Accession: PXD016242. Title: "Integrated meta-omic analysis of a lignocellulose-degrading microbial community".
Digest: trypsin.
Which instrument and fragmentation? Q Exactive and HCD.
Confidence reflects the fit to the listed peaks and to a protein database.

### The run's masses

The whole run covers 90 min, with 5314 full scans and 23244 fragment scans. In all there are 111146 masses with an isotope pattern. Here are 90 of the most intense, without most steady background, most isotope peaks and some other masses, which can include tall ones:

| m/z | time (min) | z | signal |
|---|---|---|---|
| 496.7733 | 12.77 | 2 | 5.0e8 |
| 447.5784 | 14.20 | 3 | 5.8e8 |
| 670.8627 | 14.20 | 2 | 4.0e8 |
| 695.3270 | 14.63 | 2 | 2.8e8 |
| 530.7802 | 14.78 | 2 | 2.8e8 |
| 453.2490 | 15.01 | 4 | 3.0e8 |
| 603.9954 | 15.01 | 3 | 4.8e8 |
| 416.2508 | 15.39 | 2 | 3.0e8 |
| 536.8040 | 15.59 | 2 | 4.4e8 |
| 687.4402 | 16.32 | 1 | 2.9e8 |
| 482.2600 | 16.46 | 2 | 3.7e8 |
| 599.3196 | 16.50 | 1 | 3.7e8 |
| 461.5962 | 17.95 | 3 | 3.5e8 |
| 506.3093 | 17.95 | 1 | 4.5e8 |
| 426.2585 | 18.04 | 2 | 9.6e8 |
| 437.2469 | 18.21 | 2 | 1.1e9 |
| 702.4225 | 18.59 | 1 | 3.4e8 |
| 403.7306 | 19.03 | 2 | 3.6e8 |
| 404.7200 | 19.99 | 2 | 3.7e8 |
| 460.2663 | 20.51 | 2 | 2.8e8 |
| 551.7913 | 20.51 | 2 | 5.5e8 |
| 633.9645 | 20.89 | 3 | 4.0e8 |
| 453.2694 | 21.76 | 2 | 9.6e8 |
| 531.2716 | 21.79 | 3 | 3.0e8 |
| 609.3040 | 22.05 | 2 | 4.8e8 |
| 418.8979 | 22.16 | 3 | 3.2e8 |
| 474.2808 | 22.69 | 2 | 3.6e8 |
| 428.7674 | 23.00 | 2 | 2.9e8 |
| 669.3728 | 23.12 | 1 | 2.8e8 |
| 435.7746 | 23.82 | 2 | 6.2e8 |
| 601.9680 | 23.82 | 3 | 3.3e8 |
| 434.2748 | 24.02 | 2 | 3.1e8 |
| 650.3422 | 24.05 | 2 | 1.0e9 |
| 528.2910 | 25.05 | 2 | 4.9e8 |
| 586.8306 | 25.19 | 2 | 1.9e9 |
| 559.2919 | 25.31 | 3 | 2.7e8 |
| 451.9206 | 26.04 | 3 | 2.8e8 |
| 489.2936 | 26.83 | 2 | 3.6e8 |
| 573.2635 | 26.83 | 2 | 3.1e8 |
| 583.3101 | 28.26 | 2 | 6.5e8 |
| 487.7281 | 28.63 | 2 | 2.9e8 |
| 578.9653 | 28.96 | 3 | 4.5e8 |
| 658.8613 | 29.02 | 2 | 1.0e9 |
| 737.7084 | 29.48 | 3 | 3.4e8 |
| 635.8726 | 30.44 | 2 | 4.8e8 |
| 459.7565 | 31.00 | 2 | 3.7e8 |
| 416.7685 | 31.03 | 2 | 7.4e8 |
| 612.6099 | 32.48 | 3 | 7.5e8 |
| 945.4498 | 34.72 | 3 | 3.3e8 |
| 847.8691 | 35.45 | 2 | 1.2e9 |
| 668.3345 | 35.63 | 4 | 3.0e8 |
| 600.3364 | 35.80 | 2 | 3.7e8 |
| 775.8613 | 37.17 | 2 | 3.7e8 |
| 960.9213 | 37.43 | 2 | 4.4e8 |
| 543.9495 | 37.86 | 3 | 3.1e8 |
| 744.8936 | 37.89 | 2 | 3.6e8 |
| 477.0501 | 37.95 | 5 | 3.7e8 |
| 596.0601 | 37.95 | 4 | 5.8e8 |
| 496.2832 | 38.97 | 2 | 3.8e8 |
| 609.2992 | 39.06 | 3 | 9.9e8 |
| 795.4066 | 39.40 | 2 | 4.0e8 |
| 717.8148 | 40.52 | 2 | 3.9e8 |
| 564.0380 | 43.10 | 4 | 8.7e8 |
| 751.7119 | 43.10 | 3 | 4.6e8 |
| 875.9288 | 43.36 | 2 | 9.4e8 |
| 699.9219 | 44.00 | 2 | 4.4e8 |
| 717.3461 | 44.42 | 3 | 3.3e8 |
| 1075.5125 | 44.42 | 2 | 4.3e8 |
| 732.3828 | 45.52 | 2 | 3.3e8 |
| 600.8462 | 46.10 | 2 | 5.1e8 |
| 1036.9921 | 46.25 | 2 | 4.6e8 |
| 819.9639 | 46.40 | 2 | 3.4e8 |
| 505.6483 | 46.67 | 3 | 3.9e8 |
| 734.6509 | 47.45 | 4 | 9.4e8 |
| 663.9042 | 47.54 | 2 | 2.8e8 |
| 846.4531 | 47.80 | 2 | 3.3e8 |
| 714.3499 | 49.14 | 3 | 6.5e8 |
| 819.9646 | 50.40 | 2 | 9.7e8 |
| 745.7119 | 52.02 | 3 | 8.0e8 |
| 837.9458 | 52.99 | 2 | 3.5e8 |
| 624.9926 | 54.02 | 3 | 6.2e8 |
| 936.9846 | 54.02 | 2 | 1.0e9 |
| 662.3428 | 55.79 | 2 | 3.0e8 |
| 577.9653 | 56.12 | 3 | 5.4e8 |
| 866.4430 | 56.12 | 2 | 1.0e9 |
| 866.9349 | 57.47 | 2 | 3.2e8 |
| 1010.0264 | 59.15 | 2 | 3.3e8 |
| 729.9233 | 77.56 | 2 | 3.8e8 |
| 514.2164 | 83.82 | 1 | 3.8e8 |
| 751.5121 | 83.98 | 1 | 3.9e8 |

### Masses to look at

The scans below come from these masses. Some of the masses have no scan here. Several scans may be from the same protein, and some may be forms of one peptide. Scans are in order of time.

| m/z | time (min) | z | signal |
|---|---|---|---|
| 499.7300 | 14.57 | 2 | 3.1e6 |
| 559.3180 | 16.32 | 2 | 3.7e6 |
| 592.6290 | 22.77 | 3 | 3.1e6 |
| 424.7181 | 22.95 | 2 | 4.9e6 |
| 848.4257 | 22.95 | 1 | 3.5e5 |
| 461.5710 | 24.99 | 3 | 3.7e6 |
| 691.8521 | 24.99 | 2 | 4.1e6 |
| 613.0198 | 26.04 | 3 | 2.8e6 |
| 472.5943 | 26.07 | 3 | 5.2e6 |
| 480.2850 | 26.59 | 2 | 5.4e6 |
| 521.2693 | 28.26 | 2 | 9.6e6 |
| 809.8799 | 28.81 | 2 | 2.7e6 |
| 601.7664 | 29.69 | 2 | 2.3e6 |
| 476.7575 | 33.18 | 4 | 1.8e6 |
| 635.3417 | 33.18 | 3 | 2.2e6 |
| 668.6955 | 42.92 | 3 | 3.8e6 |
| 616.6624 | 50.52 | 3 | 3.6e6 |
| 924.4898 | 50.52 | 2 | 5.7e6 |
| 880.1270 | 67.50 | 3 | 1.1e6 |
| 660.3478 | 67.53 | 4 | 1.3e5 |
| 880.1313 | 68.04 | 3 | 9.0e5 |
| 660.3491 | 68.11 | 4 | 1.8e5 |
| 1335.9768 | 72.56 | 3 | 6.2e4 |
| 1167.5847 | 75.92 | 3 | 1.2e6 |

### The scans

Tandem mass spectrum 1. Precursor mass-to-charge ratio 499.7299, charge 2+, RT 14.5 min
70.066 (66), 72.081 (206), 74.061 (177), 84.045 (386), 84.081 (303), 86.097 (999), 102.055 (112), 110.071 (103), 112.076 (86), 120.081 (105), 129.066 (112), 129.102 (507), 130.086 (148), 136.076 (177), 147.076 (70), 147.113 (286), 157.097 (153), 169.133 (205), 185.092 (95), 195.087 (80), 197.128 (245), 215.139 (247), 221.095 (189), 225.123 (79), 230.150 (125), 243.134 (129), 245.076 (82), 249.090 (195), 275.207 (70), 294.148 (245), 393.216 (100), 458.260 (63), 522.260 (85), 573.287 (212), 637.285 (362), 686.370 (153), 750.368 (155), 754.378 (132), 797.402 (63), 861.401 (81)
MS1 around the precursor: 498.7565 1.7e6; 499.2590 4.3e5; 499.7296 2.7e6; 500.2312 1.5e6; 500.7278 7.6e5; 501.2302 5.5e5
Fragment matches: y1 +K 147.113; y2 +M(ox) 294.148; y3 +V 393.216; y4 +E 522.260; y5 +D 637.285; y6 +I 750.368; b2 +M(ox)T 249.090; y1-H2O 129.102; y1-NH3 130.086; y2-CH4SO 230.150; y4-CH4SO 458.260; y5-CH4SO 573.287; y6-CH4SO 686.370; b2-CH4SO 185.092; a2 221.095; int TI-H2O 197.128; int TI 215.139; int DE 245.076; imm V 72.081; imm T 74.061; imm E-H2O 84.045; imm K-NH3 84.081; imm L/I 86.097; imm E 102.055
Shortlist:
1) M(ox)TIDEVM(ox)K 0.99
Source protein: Glutamine synthetase, glutamate--ammonia ligase (glnA, B5Y9Y6, Coprothermobacter proteolyticus)

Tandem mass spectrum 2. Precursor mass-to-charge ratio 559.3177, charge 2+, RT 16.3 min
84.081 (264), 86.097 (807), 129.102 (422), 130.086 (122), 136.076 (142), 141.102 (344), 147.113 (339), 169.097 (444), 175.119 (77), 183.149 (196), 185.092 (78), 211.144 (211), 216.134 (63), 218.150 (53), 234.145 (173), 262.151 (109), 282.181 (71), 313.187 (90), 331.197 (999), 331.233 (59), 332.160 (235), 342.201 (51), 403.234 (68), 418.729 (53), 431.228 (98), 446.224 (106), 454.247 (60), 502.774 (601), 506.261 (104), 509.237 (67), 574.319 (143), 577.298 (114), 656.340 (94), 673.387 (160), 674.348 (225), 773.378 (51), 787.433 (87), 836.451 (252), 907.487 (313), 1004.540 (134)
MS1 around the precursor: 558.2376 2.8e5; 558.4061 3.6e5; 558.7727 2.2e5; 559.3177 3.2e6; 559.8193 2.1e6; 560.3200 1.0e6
Fragment matches: y1 +K 147.113; y2 +S 234.145; y3 +P 331.197; y4 +D 446.224; y5 +K 574.319; y6 +V 673.387; y7 +Y 836.451; y7++ 418.729; y8 +A 907.487; y8++ 454.247; y9 +P 1004.540; y9++ 502.774; b2 +IP 211.144; b3 +A 282.181; b7 787.433; y1-H2O 129.102; y1-NH3 130.086; y2-H2O 216.134; y3-H2O 313.187; a2 183.149; int PA-CO 141.102; int PA 169.097; int PS 185.092; int PAY 332.160; int PAYV 431.228; int YVKD 506.261; int PAYVKD 674.348; imm K-NH3 84.081; imm L/I 86.097; imm Y 136.076
Shortlist:
1) IPAYVKDPSK 0.99
Source protein: Glutamine synthetase, glutamate--ammonia ligase (glnA, B5Y9Y6, Coprothermobacter proteolyticus)

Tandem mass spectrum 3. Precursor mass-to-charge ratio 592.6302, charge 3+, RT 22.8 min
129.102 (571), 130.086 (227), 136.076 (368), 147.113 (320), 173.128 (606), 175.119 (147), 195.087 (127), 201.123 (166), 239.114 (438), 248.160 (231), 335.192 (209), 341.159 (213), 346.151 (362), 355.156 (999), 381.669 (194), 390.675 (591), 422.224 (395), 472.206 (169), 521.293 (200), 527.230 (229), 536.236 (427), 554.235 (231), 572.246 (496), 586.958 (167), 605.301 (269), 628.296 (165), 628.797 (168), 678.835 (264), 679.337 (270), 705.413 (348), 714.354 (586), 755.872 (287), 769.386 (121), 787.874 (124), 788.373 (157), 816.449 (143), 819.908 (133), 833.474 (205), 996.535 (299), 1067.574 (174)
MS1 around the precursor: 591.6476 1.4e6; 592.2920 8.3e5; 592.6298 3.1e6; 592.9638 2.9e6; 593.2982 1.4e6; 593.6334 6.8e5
Fragment matches: y1 +R 175.119; y10++ 605.301; y11++ +F 678.835; y12++ +A 714.354; y13++ +M(ox) 787.874; b2 +SL 201.123; y13-CH4SO++ 755.872; a2 173.128; imm Y 136.076; y11++ isotope 679.337; y13++ isotope 788.373
Shortlist:
1) SLM(ox)AFTNPTTNSYRR picked at isotope +1 0.80
Source protein: Glutamine synthetase, glutamate--ammonia ligase (glnA, B5Y9Y6, Coprothermobacter proteolyticus), if the peptide is right

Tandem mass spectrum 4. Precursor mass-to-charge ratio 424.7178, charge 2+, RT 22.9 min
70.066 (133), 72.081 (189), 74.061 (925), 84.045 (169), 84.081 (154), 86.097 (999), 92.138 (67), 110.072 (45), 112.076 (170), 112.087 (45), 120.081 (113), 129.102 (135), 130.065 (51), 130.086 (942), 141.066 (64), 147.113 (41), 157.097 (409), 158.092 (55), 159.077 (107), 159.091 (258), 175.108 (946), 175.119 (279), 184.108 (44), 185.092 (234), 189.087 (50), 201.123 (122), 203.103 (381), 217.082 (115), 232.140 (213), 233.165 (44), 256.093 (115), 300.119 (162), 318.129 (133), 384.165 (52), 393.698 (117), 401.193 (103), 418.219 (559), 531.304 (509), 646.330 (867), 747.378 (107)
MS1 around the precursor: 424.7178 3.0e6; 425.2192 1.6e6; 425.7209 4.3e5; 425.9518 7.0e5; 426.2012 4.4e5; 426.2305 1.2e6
Fragment matches: y1 +R 175.119; y2 +G 232.140; y3 +W 418.219; y4 +I 531.304; y5 +D 646.330; y6 +T 747.378; b2 +TT 203.103; b3 +D 318.129; y1-NH3 158.092; y3-NH3 401.193; b2-H2O 185.092; b3-H2O 300.119; a1 74.061; a2 175.108; int TD-CO 189.087; int TD 217.082; imm L/I 86.097; imm R-NH3 112.087; imm W 159.091
Shortlist:
1) TTDIWGR 0.99
Source protein: Glutamine synthetase, glutamate--ammonia ligase (glnA, B5Y9Y6, Coprothermobacter proteolyticus)

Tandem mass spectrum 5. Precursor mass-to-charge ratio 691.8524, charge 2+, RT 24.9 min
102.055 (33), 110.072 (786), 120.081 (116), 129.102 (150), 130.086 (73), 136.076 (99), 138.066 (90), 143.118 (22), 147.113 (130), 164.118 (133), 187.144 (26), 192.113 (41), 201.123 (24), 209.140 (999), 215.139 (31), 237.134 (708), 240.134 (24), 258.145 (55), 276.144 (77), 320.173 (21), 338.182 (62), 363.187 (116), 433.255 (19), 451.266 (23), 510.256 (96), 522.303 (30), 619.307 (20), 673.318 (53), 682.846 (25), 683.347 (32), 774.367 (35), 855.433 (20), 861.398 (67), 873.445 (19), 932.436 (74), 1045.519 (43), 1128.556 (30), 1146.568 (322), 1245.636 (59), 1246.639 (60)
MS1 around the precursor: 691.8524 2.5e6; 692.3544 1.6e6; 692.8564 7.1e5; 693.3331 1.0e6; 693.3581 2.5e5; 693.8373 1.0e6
Fragment matches: y1 +K 147.113; y3 +SE 363.187; y4 +F 510.256; y5 +Y 673.318; y6 +T 774.367; y7 +S 861.398; y8 +A 932.436; y9 +L 1045.519; y10 +T 1146.568; y11 +V 1245.636; b2 +HV 237.134; b3 +T 338.182; b4 +L 451.266; b5 +A 522.303; b8 +STY 873.445; y1-H2O 129.102; y1-NH3 130.086; y2-H2O 258.145; y10-H2O 1128.556; b3-H2O 320.173; b4-H2O 433.255; b8-H2O 855.433; a2 209.140; parent-H2O++ 682.846; int TL-CO 187.144; int VT 201.123; int TL 215.139; imm E 102.055; imm H 110.072; imm F 120.081; imm Y 136.076; parent-H2O++ isotope 683.347; y11 isotope 1246.639
Shortlist:
1) HVTLASTYFSEK 0.99
Source protein: Glutamine synthetase, glutamate--ammonia ligase (glnA, B5Y9Y6, Coprothermobacter proteolyticus)

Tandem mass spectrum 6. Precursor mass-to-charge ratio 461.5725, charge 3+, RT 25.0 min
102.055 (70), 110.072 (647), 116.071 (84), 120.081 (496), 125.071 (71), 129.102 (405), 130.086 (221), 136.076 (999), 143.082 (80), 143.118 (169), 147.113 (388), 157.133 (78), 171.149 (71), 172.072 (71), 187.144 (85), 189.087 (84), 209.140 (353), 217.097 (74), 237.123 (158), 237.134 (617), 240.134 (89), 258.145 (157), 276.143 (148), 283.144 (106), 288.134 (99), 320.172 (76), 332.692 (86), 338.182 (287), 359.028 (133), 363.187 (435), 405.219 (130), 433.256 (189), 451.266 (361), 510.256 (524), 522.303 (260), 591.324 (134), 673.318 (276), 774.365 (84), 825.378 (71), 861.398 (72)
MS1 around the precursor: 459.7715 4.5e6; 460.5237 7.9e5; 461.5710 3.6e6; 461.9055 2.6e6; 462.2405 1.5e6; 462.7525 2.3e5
Same neutral mass as scan 5, in a different charge state and at about the same time. The peaks in common include that scan's b4, b5, y1, y3, y4, y5, y6 and y7.
Fragment matches: y1 +K 147.113; y3 +SE 363.187; y4 +F 510.256; y5 +Y 673.318; y6 +T 774.365; y7 +S 861.398; b2 +HV 237.134; b3 +T 338.182; b4 +L 451.266; b5 +A 522.303; y1-H2O 129.102; y1-NH3 130.086; y2-H2O 258.145; b3-H2O 320.172; b4-H2O 433.256; b6-H2O 591.324; a2 209.140; int ST 189.087; imm E 102.055; imm H 110.072; imm F 120.081; imm Y 136.076
Shortlist:
1) HVTLASTYFSEK 0.99
Source protein: Glutamine synthetase, glutamate--ammonia ligase (glnA, B5Y9Y6, Coprothermobacter proteolyticus)

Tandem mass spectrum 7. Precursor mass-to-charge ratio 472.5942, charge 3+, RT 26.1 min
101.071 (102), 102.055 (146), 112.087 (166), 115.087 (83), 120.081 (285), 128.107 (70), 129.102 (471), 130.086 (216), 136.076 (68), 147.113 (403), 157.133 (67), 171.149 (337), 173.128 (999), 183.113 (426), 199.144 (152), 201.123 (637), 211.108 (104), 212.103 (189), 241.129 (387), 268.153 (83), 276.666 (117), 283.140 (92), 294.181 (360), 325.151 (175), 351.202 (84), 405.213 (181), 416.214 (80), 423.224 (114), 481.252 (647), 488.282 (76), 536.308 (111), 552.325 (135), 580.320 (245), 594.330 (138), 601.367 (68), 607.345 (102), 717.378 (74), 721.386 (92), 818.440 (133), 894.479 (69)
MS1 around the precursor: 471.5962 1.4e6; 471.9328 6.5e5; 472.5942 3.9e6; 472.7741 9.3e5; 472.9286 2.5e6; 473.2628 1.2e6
Fragment matches: y1 +K 147.113; y2 +F 294.181; y3 +E 423.224; y4 +L 536.308; y5 +A 607.345; y6 +N 721.386; y7 +P 818.440; y10++ +NRV 594.330; b7++ 405.213; y1-H2O 129.102; y1-NH3 130.086; b2-H2O 211.108; b3-H2O 325.151; b4-H2O 481.252; b4-H2O++ 241.129; b5-H2O 580.320; a1 102.055; a2 201.123; int PN 212.103; int PNA 283.140; imm R-NH3 112.087; imm F 120.081
Shortlist:
1) EVNRVPNALEFK 0.99
Source protein: Glutamine synthetase, glutamate--ammonia ligase (glnA, B5Y9Y6, Coprothermobacter proteolyticus)

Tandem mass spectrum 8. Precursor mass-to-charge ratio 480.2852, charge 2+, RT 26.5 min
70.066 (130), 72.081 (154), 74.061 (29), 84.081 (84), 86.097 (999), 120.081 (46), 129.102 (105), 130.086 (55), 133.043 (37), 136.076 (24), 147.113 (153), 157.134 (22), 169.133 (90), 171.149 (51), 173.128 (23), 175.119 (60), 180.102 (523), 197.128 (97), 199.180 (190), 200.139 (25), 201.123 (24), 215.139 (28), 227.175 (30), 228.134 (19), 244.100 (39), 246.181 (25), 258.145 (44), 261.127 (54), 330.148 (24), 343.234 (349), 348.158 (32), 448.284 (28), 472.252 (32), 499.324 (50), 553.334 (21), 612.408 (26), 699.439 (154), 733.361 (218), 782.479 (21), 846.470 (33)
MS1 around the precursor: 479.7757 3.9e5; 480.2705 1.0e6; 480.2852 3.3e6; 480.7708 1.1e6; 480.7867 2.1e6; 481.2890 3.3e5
Fragment matches: y1 +K 147.113; y2 +V 246.181; y3 +P 343.234; y5 +GV 499.324; y6 +L 612.408; y7 +S 699.439; y8 +M(ox) 846.470; b2 +LM(ox) 261.127; b3 +S 348.158; y1-H2O 129.102; y1-NH3 130.086; y8-CH4SO 782.479; b2-CH4SO 197.128; b3-H2O 330.148; b6-CH4SO 553.334; parent-CH4SO++ 448.284; int SL-CO 173.128; int SL 201.123; int SLG 258.145; imm P 70.066; imm V 72.081; imm K-NH3 84.081; imm L/I 86.097
Shortlist:
1) LM(ox)SLGVPVK 0.99
Source protein: Glutamine synthetase, glutamate--ammonia ligase (glnA, B5Y9Y6, Coprothermobacter proteolyticus)

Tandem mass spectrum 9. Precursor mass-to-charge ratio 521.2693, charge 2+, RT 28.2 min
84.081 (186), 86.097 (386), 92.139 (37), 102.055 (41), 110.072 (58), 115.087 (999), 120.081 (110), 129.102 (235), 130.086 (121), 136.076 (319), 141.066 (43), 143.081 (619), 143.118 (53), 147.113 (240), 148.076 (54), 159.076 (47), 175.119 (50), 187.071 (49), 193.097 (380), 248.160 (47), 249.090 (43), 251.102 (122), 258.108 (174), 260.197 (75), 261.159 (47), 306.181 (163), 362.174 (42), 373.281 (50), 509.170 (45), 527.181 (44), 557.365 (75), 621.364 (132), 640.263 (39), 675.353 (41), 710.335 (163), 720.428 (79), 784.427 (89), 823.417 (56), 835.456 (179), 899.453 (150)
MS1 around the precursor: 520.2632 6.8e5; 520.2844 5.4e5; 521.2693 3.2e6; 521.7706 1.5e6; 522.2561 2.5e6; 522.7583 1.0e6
Fragment matches: y1 +K 147.113; y2 +I 260.197; y3 +L 373.281; y5 +TM(ox) 621.364; y6 +Y 784.427; y7 +D 899.453; b2 +AA 143.081; b3 +D 258.108; y1-H2O 129.102; y1-NH3 130.086; y5-CH4SO 557.365; y6-CH4SO 720.428; y7-CH4SO 835.456; a2 115.087; int AD-CO 159.076; int AD 187.071; int TM(ox) 249.090; int TM(ox)L 362.174; int DYTM(ox) 527.181; imm K-NH3 84.081; imm L/I 86.097; imm Y 136.076
Shortlist:
1) AADYTM(ox)LIK 0.99
Source protein: Glutamine synthetase, glutamate--ammonia ligase (glnA, B5Y9Y6, Coprothermobacter proteolyticus)

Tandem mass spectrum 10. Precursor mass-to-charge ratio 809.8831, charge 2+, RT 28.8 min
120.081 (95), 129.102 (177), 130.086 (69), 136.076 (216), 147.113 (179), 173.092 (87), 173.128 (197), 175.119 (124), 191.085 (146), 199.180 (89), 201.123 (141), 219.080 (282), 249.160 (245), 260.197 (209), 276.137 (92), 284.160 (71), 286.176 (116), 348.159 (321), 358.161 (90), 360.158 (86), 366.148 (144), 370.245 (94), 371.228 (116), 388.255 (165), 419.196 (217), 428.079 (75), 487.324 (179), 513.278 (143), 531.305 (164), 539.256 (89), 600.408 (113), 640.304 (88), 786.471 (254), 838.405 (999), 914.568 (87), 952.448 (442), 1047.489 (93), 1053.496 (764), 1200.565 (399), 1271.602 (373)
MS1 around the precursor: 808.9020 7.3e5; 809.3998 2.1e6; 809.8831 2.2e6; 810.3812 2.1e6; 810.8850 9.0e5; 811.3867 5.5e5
Fragment matches: y1 +R 175.119; y4 +NSY 539.256; y5 +T 640.304; y7 +PT 838.405; y8 +N 952.448; y9 +T 1053.496; y10 +F 1200.565; y11 +A 1271.602; b2 +SL 201.123; b3 +M(ox) 348.159; b4 +A 419.196; b3-CH4SO 284.160; a2 173.128; int M(ox)A-CO 191.085; int M(ox)A 219.080; int M(ox)AF 366.148; imm F 120.081; imm Y 136.076
Shortlist:
1) SLM(ox)AFTNPTTNSYR 0.99
Source protein: Glutamine synthetase, glutamate--ammonia ligase (glnA, B5Y9Y6, Coprothermobacter proteolyticus)

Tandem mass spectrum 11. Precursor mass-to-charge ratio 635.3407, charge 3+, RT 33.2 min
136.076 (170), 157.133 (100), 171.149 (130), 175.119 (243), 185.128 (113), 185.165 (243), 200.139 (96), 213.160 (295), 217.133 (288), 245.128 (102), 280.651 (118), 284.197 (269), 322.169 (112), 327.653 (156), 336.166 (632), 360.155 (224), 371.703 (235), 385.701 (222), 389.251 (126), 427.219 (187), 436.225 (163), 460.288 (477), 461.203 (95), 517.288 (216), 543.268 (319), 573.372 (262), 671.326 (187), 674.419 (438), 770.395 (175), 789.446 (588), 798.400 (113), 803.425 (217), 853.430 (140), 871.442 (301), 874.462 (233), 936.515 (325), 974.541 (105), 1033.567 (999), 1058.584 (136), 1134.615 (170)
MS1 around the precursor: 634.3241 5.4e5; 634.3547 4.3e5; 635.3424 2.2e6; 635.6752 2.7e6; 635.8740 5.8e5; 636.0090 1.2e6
Fragment matches: y1 +R 175.119; y3 +TL 389.251; y4 +A 460.288; y5 +L 573.372; y6 +T 674.419; y7 +D 789.446; y8 +F 936.515; y9 +P 1033.567; y9++ 517.288; y10 +T 1134.615; b5 543.268; b6 +Q 671.326; b6++ 336.166; b7 +V 770.395; b7++ 385.701; b8 +T 871.442; b8++ 436.225; b6-NH3++ 327.653; b8-H2O 853.430; b8-H2O++ 427.219; int LA-CO 157.133; int LA 185.128; int PF-CO 217.133; int PF 245.128; int PFD 360.155; int TPFD 461.203; imm Y 136.076
Shortlist:
1) KGGYHQVTPFDTLATLR 0.99
Source protein: Glutamine synthetase, glutamate--ammonia ligase (glnA, B5Y9Y6, Coprothermobacter proteolyticus)

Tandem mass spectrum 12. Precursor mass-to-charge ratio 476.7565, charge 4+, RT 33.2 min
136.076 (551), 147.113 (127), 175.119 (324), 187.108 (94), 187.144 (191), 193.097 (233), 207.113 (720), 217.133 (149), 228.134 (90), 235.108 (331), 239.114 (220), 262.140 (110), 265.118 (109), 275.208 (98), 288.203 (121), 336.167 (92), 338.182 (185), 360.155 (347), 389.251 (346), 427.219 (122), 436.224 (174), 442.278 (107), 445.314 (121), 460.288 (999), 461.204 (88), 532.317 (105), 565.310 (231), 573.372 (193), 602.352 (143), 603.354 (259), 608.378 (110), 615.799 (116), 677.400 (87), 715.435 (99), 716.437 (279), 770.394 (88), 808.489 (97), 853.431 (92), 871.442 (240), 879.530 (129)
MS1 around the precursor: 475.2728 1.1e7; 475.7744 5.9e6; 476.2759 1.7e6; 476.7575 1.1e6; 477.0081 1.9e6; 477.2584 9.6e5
Same neutral mass as scan 11, in a different charge state and at about the same time. Shared peaks include that scan's b6++, b7, b8, b8++, y1, y3, y4 and y5.
Fragment matches: y1 +R 175.119; y2 +L 288.203; y3 +T 389.251; y4 +A 460.288; y5 +L 573.372; b6++ 336.167; b7 +V 770.394; b8 +T 871.442; b8++ 436.224; b11++ +PFD 615.799; y4-H2O 442.278; b8-H2O 853.431; b8-H2O++ 427.219; int QV 228.134; int PFD 360.155; int TPFD 461.204; imm Y 136.076
Shortlist:
1) KGGYHQVTPFDTLATLR 0.99
Source protein: Glutamine synthetase, glutamate--ammonia ligase (glnA, B5Y9Y6, Coprothermobacter proteolyticus)

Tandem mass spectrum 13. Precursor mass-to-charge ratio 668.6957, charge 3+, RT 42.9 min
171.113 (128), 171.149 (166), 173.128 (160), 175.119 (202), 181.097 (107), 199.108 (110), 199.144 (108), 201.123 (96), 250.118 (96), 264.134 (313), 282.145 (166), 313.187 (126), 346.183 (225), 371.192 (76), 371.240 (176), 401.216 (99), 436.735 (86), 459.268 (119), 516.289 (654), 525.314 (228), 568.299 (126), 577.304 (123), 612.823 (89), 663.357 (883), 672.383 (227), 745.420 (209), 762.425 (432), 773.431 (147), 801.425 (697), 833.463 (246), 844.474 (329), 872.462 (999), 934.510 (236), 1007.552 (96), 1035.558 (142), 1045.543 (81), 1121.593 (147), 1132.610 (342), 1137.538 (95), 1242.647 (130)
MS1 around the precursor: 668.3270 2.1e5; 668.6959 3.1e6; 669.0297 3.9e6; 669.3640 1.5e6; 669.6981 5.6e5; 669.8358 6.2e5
Fragment matches: y1 +R 175.119; y3 +GN 346.183; y4 +L 459.268; y5 +G 516.289; y6 +F 663.357; y7 +V 762.425; y8 +A 833.463; y9 +T 934.510; y10 +T 1035.558; y11 +P 1132.610; b3 +RLT 371.240; b5 +PG 525.314; b6 +F 672.383; b7 +E 801.425; b7++ 401.216; b8 +A 872.462; b8++ 436.735; b12 1242.647; b11-H2O++ 577.304; b12-H2O++ 612.823; a7 773.431; int AV 171.113; int TP-H2O 181.097; int TP 199.108; int APTT 371.192
Shortlist:
1) RLTPGFEAPTTAVFGLGNR 0.99
Source protein: Glutamine synthetase, glutamate--ammonia ligase (glnA, B5Y9Y6, Coprothermobacter proteolyticus)

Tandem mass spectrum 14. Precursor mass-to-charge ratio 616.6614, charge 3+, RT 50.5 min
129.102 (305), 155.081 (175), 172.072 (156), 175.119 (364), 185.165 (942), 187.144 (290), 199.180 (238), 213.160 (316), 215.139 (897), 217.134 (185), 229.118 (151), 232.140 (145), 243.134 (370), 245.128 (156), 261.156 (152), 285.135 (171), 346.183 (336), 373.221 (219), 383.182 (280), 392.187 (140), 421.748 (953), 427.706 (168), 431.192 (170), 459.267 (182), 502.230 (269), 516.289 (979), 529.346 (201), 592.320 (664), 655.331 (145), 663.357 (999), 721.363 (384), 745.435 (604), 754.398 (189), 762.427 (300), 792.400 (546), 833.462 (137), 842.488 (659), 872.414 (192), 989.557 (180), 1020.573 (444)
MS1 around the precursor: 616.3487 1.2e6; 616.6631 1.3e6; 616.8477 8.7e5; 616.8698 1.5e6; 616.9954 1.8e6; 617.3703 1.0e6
Against scan 13, the neutral mass is about 156.10 Da lighter. Shared peaks include that scan's y1, y3, y4, y6, y7 and y8. Moved by the same mass: scan 13's b3 to 215.139 (b2 here).
Fragment matches: y1 +R 175.119; y3 +GN 346.183; y4 +L 459.267; y6 +FG 663.357; y7 +V 762.427; y8 +A 833.462; b2 +LT 215.139; a2 187.144; int PGFE 431.192; int PGFEA 502.230
Shortlist:
1) LTPGFEAPTTAVFGLGNR 0.90
Source protein: Glutamine synthetase, glutamate--ammonia ligase (glnA, B5Y9Y6, Coprothermobacter proteolyticus)

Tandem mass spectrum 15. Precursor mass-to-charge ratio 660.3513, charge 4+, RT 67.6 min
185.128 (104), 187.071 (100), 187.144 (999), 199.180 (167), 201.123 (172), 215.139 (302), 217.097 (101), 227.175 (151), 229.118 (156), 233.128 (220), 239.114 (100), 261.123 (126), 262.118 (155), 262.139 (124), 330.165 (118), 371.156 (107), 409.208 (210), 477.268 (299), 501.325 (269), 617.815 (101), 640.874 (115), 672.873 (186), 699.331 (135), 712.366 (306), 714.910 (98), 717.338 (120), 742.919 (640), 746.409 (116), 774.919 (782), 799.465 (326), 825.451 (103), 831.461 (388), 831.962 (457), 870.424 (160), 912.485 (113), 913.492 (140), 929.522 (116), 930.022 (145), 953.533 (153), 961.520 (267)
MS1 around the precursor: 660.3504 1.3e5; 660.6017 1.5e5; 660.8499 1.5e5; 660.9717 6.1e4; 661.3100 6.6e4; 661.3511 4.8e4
Fragment matches: y4 501.325; y13++ 672.873; y14++ +F 746.409; y15++ +G 774.919; y16++ +L 831.461; y18++ +PY 961.520; b2 +TI 215.139; b3 +D 330.165; b7 717.338; y13-CH4SO++ 640.874; y15-CH4SO++ 742.919; y16-CH4SO++ 799.465; y18-CH4SO++ 929.522; b7-H2O 699.331; a2 187.144; int LA 185.128; int DA 187.071; int ID-CO 201.123; int ID 229.118; int PY-CO 233.128; int PY 261.123; y16++ isotope 831.962; y18-CH4SO++ isotope 930.022
Shortlist:
1) TIDATTNPYLGFAAM(ox)VLAGVDGIRR 0.90
Source protein: Glutamine synthetase, glutamate--ammonia ligase (glnA, B5Y9Y6, Coprothermobacter proteolyticus)

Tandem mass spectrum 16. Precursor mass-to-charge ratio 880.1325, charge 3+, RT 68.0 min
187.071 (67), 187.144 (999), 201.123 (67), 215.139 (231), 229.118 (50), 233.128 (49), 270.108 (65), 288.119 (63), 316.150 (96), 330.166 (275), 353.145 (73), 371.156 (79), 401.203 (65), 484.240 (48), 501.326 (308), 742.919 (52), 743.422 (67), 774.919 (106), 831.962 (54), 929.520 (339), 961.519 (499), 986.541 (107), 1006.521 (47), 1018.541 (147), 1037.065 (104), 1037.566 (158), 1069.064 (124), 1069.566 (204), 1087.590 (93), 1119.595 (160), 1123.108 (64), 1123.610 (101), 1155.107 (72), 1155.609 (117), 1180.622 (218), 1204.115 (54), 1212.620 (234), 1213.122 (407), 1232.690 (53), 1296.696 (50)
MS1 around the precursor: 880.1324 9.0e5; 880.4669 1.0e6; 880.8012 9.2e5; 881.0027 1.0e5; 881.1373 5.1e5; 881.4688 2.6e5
Same neutral mass as scan 15, at another charge and at about the same time. Shared peaks include that scan's b2, b3, y4, y15++ and y18++.
Fragment matches: y4 501.326; y15++ 774.919; y18++ +PYL 961.519; y19++ +N 1018.541; y20++ +T 1069.064; y21++ +T 1119.595; y22++ +A 1155.107; y23++ +D 1212.620; b2 +TI 215.139; b3 +D 330.166; b4 +A 401.203; y15-CH4SO++ 742.919; y18-CH4SO++ 929.520; y19-CH4SO++ 986.541; y20-CH4SO++ 1037.065; y21-CH4SO++ 1087.590; y22-CH4SO++ 1123.108; y23-CH4SO++ 1180.622; y23-NH3++ 1204.115; b5-H2O 484.240; a2 187.144; int DA 187.071; int ID-CO 201.123; int ID 229.118; int DAT-H2O 270.108; int DAT 288.119; y15-CH4SO++ isotope 743.422; y20-CH4SO++ isotope 1037.566; y20++ isotope 1069.566; y22-CH4SO++ isotope 1123.610; y22++ isotope 1155.609; y23++ isotope 1213.122
Shortlist:
1) TIDATTNPYLGFAAM(ox)VLAGVDGIRR 0.90
Source protein: Glutamine synthetase, glutamate--ammonia ligase (glnA, B5Y9Y6, Coprothermobacter proteolyticus)

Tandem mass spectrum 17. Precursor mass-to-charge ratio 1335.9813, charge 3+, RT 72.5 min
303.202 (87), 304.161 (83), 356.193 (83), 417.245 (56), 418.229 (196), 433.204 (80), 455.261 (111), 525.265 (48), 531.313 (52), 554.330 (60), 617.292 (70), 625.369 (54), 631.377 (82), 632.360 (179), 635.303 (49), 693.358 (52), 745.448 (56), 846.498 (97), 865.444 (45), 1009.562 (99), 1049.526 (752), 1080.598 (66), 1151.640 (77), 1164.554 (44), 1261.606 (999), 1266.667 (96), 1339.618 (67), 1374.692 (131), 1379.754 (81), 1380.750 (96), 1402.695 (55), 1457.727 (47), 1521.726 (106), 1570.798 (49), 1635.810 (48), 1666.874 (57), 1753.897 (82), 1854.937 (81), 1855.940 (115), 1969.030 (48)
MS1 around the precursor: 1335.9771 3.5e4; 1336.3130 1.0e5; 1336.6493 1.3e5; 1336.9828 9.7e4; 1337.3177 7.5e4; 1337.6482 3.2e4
Fragment matches: y2 +ER 304.161; y3 +E 433.204; y5 +FI 693.358; y7 +TA 865.444; y9 +PS 1049.526; y9++ 525.265; y10 +D 1164.554; y11 +P 1261.606; y12 +I 1374.692; y13 +M(ox) 1521.726; b6 635.303; b13 1339.618; y13-CH4SO 1457.727; b6-H2O 617.292
Shortlist:
1) TFTEGVGFDASNLGYGNVVQSDLLM(ox)IPDPSTAFIEER 0.90
Source protein: Glutamine synthetase, glutamate--ammonia ligase (glnA, B5Y9Y6, Coprothermobacter proteolyticus)

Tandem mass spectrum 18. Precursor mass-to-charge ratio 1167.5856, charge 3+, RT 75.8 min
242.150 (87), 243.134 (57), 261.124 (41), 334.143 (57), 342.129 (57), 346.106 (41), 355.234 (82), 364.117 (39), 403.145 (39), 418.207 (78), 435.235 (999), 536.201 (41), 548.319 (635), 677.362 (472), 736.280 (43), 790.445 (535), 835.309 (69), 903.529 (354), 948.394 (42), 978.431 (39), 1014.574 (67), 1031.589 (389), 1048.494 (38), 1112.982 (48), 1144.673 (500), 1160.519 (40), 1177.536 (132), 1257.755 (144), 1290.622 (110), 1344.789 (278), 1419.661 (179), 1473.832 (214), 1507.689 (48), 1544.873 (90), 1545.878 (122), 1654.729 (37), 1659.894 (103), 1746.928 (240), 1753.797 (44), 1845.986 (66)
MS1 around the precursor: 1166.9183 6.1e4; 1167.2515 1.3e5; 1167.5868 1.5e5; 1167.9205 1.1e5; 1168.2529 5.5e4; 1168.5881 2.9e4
Fragment matches: none made
Shortlist: no confident match

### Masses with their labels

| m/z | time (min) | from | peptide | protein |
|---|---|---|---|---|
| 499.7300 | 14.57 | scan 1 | M(ox)TIDEVM(ox)K | glnA |
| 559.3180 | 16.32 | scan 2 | IPAYVKDPSK | glnA |
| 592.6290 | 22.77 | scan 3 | SLM(ox)AFTNPTTNSYRR picked at isotope +1 (uncertain) | glnA, if the peptide is right |
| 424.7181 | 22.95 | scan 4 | TTDIWGR | glnA |
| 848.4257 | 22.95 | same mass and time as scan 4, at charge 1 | TTDIWGR | glnA |
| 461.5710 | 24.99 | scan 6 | HVTLASTYFSEK | glnA |
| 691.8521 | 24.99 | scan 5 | HVTLASTYFSEK | glnA |
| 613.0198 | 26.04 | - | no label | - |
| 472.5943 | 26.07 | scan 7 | EVNRVPNALEFK | glnA |
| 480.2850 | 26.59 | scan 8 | LM(ox)SLGVPVK | glnA |
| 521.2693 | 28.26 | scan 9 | AADYTM(ox)LIK | glnA |
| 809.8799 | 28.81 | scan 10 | SLM(ox)AFTNPTTNSYR | glnA |
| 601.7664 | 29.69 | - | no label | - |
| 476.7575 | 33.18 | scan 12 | KGGYHQVTPFDTLATLR | glnA |
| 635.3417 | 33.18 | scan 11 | KGGYHQVTPFDTLATLR | glnA |
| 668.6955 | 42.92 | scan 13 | RLTPGFEAPTTAVFGLGNR | glnA |
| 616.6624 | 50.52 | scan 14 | LTPGFEAPTTAVFGLGNR | glnA |
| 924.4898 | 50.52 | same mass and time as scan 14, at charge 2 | LTPGFEAPTTAVFGLGNR | glnA |
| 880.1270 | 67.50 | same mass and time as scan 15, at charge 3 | TIDATTNPYLGFAAM(ox)VLAGVDGIRR | glnA |
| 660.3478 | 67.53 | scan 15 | TIDATTNPYLGFAAM(ox)VLAGVDGIRR | glnA |
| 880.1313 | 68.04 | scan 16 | TIDATTNPYLGFAAM(ox)VLAGVDGIRR | glnA |
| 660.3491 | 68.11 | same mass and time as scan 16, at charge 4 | TIDATTNPYLGFAAM(ox)VLAGVDGIRR | glnA |
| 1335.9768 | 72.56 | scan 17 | TFTEGVGFDASNLGYGNVVQSDLLM(ox)IPDPSTAFIEER | glnA |
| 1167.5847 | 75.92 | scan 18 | no label | - |

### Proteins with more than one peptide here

- Scans 1, 2, 4, 5, 6, 7, 8, 9, 10, 11, 12, 13, 14, 15, 16 and 17: 13 peptides of Glutamine synthetase, glutamate--ammonia ligase (glnA, B5Y9Y6, Coprothermobacter proteolyticus). These scans cover residues 1-8, 22-28, 31-79, 169-185, 192-200, 223-231, 299-331, 337-346, 353-377 and 440-451 of its 456 residues. Scan 3 may belong here too.